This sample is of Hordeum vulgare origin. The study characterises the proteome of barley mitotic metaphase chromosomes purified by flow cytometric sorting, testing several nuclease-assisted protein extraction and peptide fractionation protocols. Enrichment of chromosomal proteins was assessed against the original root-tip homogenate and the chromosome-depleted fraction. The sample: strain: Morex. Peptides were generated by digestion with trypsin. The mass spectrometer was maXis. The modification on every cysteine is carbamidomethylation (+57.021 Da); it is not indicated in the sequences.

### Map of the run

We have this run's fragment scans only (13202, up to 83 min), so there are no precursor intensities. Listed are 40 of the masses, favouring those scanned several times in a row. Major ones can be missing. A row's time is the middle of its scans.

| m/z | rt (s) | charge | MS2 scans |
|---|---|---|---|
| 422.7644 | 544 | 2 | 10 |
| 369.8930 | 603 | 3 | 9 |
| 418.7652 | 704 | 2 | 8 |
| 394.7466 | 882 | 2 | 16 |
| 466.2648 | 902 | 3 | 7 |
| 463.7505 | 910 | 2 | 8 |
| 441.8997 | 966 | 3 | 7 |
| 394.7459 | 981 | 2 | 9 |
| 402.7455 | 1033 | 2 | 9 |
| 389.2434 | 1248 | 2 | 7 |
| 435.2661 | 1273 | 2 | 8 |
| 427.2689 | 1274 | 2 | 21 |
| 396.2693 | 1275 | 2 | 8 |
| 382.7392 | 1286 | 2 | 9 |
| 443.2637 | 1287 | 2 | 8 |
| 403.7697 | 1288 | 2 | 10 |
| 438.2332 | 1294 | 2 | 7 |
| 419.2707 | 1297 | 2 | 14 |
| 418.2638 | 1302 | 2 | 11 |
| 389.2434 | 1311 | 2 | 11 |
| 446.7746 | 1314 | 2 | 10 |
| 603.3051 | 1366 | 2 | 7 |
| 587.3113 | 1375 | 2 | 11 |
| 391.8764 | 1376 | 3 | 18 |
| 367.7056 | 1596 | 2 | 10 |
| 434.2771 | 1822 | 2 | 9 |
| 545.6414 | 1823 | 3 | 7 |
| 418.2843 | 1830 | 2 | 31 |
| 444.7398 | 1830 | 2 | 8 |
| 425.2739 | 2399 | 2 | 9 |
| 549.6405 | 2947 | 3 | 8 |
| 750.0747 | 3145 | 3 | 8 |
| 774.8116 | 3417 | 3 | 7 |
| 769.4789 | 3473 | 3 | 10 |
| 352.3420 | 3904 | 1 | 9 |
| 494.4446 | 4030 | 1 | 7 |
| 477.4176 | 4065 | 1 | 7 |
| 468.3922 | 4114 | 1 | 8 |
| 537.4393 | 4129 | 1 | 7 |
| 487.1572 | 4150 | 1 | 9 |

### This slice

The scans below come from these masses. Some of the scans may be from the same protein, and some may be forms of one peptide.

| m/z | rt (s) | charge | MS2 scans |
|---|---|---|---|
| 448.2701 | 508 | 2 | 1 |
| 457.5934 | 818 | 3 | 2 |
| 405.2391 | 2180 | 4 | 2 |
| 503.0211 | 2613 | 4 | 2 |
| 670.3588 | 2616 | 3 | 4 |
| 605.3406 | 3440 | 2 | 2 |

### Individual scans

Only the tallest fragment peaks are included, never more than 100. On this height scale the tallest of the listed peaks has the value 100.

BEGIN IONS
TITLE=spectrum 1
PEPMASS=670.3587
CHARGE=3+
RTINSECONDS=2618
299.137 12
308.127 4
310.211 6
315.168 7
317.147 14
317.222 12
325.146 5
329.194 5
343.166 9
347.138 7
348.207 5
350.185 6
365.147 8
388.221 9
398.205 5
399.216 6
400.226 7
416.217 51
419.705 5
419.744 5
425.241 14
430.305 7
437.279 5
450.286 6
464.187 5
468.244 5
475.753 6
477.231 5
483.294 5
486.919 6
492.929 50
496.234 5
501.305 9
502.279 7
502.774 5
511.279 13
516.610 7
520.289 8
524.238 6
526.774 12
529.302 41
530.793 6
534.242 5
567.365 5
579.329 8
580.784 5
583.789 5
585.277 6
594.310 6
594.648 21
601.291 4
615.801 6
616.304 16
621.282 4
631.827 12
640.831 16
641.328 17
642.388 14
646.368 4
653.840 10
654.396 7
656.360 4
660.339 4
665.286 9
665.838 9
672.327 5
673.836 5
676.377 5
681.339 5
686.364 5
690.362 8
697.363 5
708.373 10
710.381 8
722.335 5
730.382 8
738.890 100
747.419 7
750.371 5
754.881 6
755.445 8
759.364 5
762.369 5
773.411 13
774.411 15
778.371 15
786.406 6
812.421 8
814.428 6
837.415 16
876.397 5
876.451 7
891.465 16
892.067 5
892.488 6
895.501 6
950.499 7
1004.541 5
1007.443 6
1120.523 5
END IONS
Possible peptides:
* NLPLHATPSQLEEEFKR (confidence 90%)
Protein: Uncharacterized protein (LOC123426482, A0A8I6WL52)
Ion assignments: 450.29 = y3, 579.33 = y4, 708.37 = y5, 837.42 = y6, 950.50 = y7, 475.75 = y7²⁺, 631.83 = y10²⁺, 786.41 = y13²⁺, 891.47 = y15²⁺, 594.65 = y15³⁺, 646.37 = b6, 747.42 = b7, 690.36 = y5-H2O, 673.84 = y11-NH3²⁺

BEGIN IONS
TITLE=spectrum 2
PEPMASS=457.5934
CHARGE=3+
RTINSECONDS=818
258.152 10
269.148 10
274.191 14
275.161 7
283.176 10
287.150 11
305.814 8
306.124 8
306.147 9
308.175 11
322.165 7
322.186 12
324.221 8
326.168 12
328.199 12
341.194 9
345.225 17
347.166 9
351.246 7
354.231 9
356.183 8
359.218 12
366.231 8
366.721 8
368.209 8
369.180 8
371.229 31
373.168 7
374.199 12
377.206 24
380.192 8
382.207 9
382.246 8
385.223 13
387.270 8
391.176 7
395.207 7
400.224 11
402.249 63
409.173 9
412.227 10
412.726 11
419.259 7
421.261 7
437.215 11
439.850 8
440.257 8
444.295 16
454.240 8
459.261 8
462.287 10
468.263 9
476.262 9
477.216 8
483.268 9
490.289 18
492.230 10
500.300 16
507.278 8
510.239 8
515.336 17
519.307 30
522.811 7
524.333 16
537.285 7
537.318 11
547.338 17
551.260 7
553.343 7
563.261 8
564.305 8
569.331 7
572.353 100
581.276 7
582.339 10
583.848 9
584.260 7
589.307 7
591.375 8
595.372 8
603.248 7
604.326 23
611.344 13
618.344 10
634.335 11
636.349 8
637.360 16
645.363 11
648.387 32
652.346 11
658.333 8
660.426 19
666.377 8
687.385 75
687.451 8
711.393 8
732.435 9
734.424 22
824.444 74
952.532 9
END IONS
Possible peptides:
* FGTIKHDGIQVR (confidence 99%)
Protein: Uncharacterized protein (LOC123426482, A0A8I6WL52)
Ion assignments: 274.19 = y2, 402.25 = y3, 515.34 = y4, 572.35 = y5, 687.39 = y6, 824.44 = y7, 412.73 = y7²⁺, 952.53 = y8, 306.15 = b3, 385.22 = y3-NH3, 468.26 = y8-NH3²⁺, 666.38 = b6-H2O, 476.26 = b9-H2O²⁺

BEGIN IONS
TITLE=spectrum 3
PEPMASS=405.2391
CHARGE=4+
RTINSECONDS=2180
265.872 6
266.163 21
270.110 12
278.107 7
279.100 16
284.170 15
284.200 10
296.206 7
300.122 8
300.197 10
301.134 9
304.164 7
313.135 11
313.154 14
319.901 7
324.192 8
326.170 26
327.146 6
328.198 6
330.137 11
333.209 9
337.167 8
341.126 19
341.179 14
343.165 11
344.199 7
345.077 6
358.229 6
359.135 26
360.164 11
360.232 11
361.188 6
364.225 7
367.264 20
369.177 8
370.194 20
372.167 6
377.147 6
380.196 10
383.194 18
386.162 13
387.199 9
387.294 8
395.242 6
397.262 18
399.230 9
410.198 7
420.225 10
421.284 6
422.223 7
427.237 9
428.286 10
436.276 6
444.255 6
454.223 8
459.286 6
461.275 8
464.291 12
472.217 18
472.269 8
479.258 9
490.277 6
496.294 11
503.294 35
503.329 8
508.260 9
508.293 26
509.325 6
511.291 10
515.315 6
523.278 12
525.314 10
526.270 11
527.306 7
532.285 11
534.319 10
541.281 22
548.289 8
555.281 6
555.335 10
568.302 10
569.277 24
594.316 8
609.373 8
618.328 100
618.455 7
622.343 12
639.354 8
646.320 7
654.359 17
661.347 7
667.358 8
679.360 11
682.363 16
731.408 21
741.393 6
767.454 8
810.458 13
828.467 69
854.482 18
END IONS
Possible peptides: unknown

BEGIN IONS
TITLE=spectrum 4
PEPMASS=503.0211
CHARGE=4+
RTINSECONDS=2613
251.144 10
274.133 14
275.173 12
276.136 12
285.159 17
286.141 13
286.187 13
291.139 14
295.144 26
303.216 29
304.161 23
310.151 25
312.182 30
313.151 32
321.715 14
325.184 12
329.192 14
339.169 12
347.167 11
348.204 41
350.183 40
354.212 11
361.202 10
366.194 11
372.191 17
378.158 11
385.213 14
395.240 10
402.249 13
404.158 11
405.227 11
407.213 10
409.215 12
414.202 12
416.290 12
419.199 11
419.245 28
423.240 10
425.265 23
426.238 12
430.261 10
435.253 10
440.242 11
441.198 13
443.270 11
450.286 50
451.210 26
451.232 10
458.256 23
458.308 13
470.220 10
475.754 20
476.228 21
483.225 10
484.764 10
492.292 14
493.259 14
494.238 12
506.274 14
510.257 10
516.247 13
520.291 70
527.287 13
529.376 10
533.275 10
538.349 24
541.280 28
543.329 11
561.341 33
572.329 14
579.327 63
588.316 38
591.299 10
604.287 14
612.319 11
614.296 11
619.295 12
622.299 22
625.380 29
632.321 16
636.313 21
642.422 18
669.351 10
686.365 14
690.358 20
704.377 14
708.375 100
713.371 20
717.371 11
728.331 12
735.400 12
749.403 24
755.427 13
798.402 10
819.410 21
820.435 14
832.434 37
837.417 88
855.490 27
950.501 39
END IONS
The same neutral mass as scan 1, at another charge and at about the same time. The peaks in common include that scan's y3, y4, y5, y6, y7 and y7²⁺.
Possible peptides:
* NLPLHATPSQLEEEFKR (confidence 98%)
Protein: Uncharacterized protein (LOC123426482, A0A8I6WL52)
Ion assignments: 303.22 = y2, 450.29 = y3, 579.33 = y4, 708.38 = y5, 837.42 = y6, 950.50 = y7, 475.75 = y7²⁺, 612.32 = b16³⁺, 286.19 = y2-NH3, 690.36 = y5-H2O, 819.41 = y6-H2O, 286.14 = TPS internal, 295.14 = PSQ-H2O internal, 310.15 = HAT internal, 313.15 = PSQ internal, 348.20 = PLH internal, 414.20 = TPSQ internal, 419.25 = PLHA internal, 423.24 = LHAT internal, 426.24 = PSQL internal, 520.29 = PLHAT internal

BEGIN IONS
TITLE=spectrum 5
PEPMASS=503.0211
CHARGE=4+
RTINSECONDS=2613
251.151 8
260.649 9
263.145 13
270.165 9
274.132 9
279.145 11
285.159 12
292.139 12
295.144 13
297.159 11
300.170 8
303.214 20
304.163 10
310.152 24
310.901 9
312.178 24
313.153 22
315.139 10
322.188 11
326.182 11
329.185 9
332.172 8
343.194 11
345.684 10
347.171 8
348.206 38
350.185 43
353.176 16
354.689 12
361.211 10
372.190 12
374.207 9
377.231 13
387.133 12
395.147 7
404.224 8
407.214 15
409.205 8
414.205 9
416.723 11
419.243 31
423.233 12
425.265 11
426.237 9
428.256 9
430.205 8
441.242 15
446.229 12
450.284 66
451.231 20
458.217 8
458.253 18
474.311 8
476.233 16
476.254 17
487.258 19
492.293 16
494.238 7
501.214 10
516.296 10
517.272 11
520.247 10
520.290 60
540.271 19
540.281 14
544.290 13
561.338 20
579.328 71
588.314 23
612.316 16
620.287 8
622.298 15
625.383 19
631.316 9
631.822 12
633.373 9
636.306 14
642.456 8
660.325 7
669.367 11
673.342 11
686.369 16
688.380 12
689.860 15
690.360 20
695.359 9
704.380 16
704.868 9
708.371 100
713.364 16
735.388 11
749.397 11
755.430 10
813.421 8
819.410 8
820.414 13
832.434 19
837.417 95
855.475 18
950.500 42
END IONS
Same precursor as scan 4 and at about the same time. Shared peaks include scan 4's b16³⁺, y2, y3, y4, y5, y6 and y7.
Possible peptides:
* NLPLHATPSQLEEEFKR (confidence 99%)
Protein: Uncharacterized protein (LOC123426482, A0A8I6WL52)
Ion assignments: 303.21 = y2, 450.28 = y3, 579.33 = y4, 708.37 = y5, 354.69 = y5²⁺, 837.42 = y6, 950.50 = y7, 631.82 = y10²⁺, 374.21 = b7²⁺, 612.32 = b16³⁺, 690.36 = y5-H2O, 345.68 = y5-H2O²⁺, 819.41 = y6-H2O, 673.34 = y11-H2O²⁺, 295.14 = PSQ-H2O internal, 310.15 = HAT internal, 313.15 = PSQ internal, 322.19 = LHA internal, 329.19 = SQL internal, 348.21 = PLH internal, 419.24 = PLHA internal, 426.24 = PSQL internal, 520.29 = PLHAT internal

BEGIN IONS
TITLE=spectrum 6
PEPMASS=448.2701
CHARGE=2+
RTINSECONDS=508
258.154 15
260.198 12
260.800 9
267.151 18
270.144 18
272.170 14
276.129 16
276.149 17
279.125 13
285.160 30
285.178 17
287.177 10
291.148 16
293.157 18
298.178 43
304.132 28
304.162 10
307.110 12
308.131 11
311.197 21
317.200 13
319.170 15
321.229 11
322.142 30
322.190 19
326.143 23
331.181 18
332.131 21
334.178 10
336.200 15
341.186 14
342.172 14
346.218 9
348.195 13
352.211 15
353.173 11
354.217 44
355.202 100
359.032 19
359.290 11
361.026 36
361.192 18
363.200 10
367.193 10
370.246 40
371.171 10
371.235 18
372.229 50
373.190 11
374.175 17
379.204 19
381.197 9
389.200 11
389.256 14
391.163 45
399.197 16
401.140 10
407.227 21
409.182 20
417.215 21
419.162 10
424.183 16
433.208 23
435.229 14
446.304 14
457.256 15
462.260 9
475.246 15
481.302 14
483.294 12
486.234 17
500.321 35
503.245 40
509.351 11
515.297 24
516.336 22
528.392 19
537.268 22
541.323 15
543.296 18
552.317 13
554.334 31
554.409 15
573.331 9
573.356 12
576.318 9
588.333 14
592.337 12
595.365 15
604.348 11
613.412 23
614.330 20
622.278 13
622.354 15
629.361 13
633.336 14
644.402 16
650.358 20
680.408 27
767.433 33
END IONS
Possible peptides:
* KSYASIVK (confidence 75%)
* none of these (confidence 25%)
Protein: Uncharacterized protein (LOC123426482, A0A8I6WL52), if the peptide is right
Ion assignments: 446.30 = y4, 680.41 = y6, 767.43 = y7, 379.20 = b3, 537.27 = b5, 650.36 = b6, 500.32 = y5-NH3, 361.19 = b3-H2O, 433.21 = b4-NH3, 633.34 = b6-NH3

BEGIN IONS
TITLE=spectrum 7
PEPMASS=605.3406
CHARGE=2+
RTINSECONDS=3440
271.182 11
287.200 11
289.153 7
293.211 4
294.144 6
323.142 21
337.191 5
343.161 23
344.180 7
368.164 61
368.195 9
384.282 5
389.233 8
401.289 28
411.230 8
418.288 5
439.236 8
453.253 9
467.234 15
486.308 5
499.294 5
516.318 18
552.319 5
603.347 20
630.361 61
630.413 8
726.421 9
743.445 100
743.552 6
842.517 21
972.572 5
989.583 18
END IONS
Possible peptides:
* GYFVLNDILR (confidence 99%)
Protein: Uncharacterized protein (LOC123426482, A0A8I6WL52)
Ion assignments: 401.29 = y3, 516.32 = y4, 630.36 = y5, 743.45 = y6, 842.52 = y7, 989.58 = y8, 368.16 = b3, 467.23 = b4, 499.29 = y4-NH3, 726.42 = y6-NH3, 439.24 = a4, 343.16 = LND internal

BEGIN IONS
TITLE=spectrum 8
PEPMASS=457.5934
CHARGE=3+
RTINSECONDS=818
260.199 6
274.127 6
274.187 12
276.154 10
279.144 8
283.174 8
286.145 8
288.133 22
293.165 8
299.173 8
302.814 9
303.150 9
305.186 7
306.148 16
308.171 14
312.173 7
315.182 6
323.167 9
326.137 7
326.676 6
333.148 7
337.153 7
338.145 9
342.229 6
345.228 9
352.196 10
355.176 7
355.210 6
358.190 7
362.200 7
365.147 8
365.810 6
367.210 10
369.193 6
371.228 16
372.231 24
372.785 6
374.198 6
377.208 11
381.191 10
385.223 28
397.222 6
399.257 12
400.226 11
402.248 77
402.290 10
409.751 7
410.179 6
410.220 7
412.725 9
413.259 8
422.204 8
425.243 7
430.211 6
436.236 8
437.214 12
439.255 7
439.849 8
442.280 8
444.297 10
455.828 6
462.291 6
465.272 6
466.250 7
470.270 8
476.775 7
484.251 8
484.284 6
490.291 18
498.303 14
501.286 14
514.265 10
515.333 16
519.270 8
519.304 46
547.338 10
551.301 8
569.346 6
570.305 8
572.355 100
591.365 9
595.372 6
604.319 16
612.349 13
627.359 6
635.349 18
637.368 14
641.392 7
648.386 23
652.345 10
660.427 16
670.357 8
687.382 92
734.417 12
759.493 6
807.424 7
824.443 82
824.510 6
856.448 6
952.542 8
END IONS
Same precursor as scan 2 and at about the same time. The peaks in common include that scan's y2, y3, y4, y5, y6, y7, y7²⁺ and y8.
Possible peptides:
* FGTIKHDGIQVR (confidence 99%)
Protein: Uncharacterized protein (LOC123426482, A0A8I6WL52)
Ion assignments: 274.19 = y2, 402.25 = y3, 515.33 = y4, 572.36 = y5, 687.38 = y6, 824.44 = y7, 412.73 = y7²⁺, 952.54 = y8, 476.78 = y8²⁺, 612.35 = y11²⁺, 306.15 = b3, 856.45 = b8, 385.22 = y3-NH3, 498.30 = y4-NH3, 670.36 = y6-NH3, 807.42 = y7-NH3, 288.13 = b3-H2O, 299.17 = GIQ internal, 381.19 = KHD internal

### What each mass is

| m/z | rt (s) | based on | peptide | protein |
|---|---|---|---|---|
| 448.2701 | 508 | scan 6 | KSYASIVK (uncertain) | Uncharacterized protein (A0A8I6WL52), if the peptide is right |
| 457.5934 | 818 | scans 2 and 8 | FGTIKHDGIQVR | Uncharacterized protein (A0A8I6WL52) |
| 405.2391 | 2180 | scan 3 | unassigned | - |
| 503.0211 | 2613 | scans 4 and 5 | NLPLHATPSQLEEEFKR | Uncharacterized protein (A0A8I6WL52) |
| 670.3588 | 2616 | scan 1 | NLPLHATPSQLEEEFKR | Uncharacterized protein (A0A8I6WL52) |
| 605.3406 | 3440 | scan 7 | GYFVLNDILR | Uncharacterized protein (A0A8I6WL52) |

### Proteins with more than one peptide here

- Scans 1, 2, 4, 5, 7 and 8: 3 peptides of Uncharacterized protein (LOC123426482, A0A8I6WL52). These scans cover residues 134-143 and 334-362 of its 489 residues. Scan 6 may belong here too.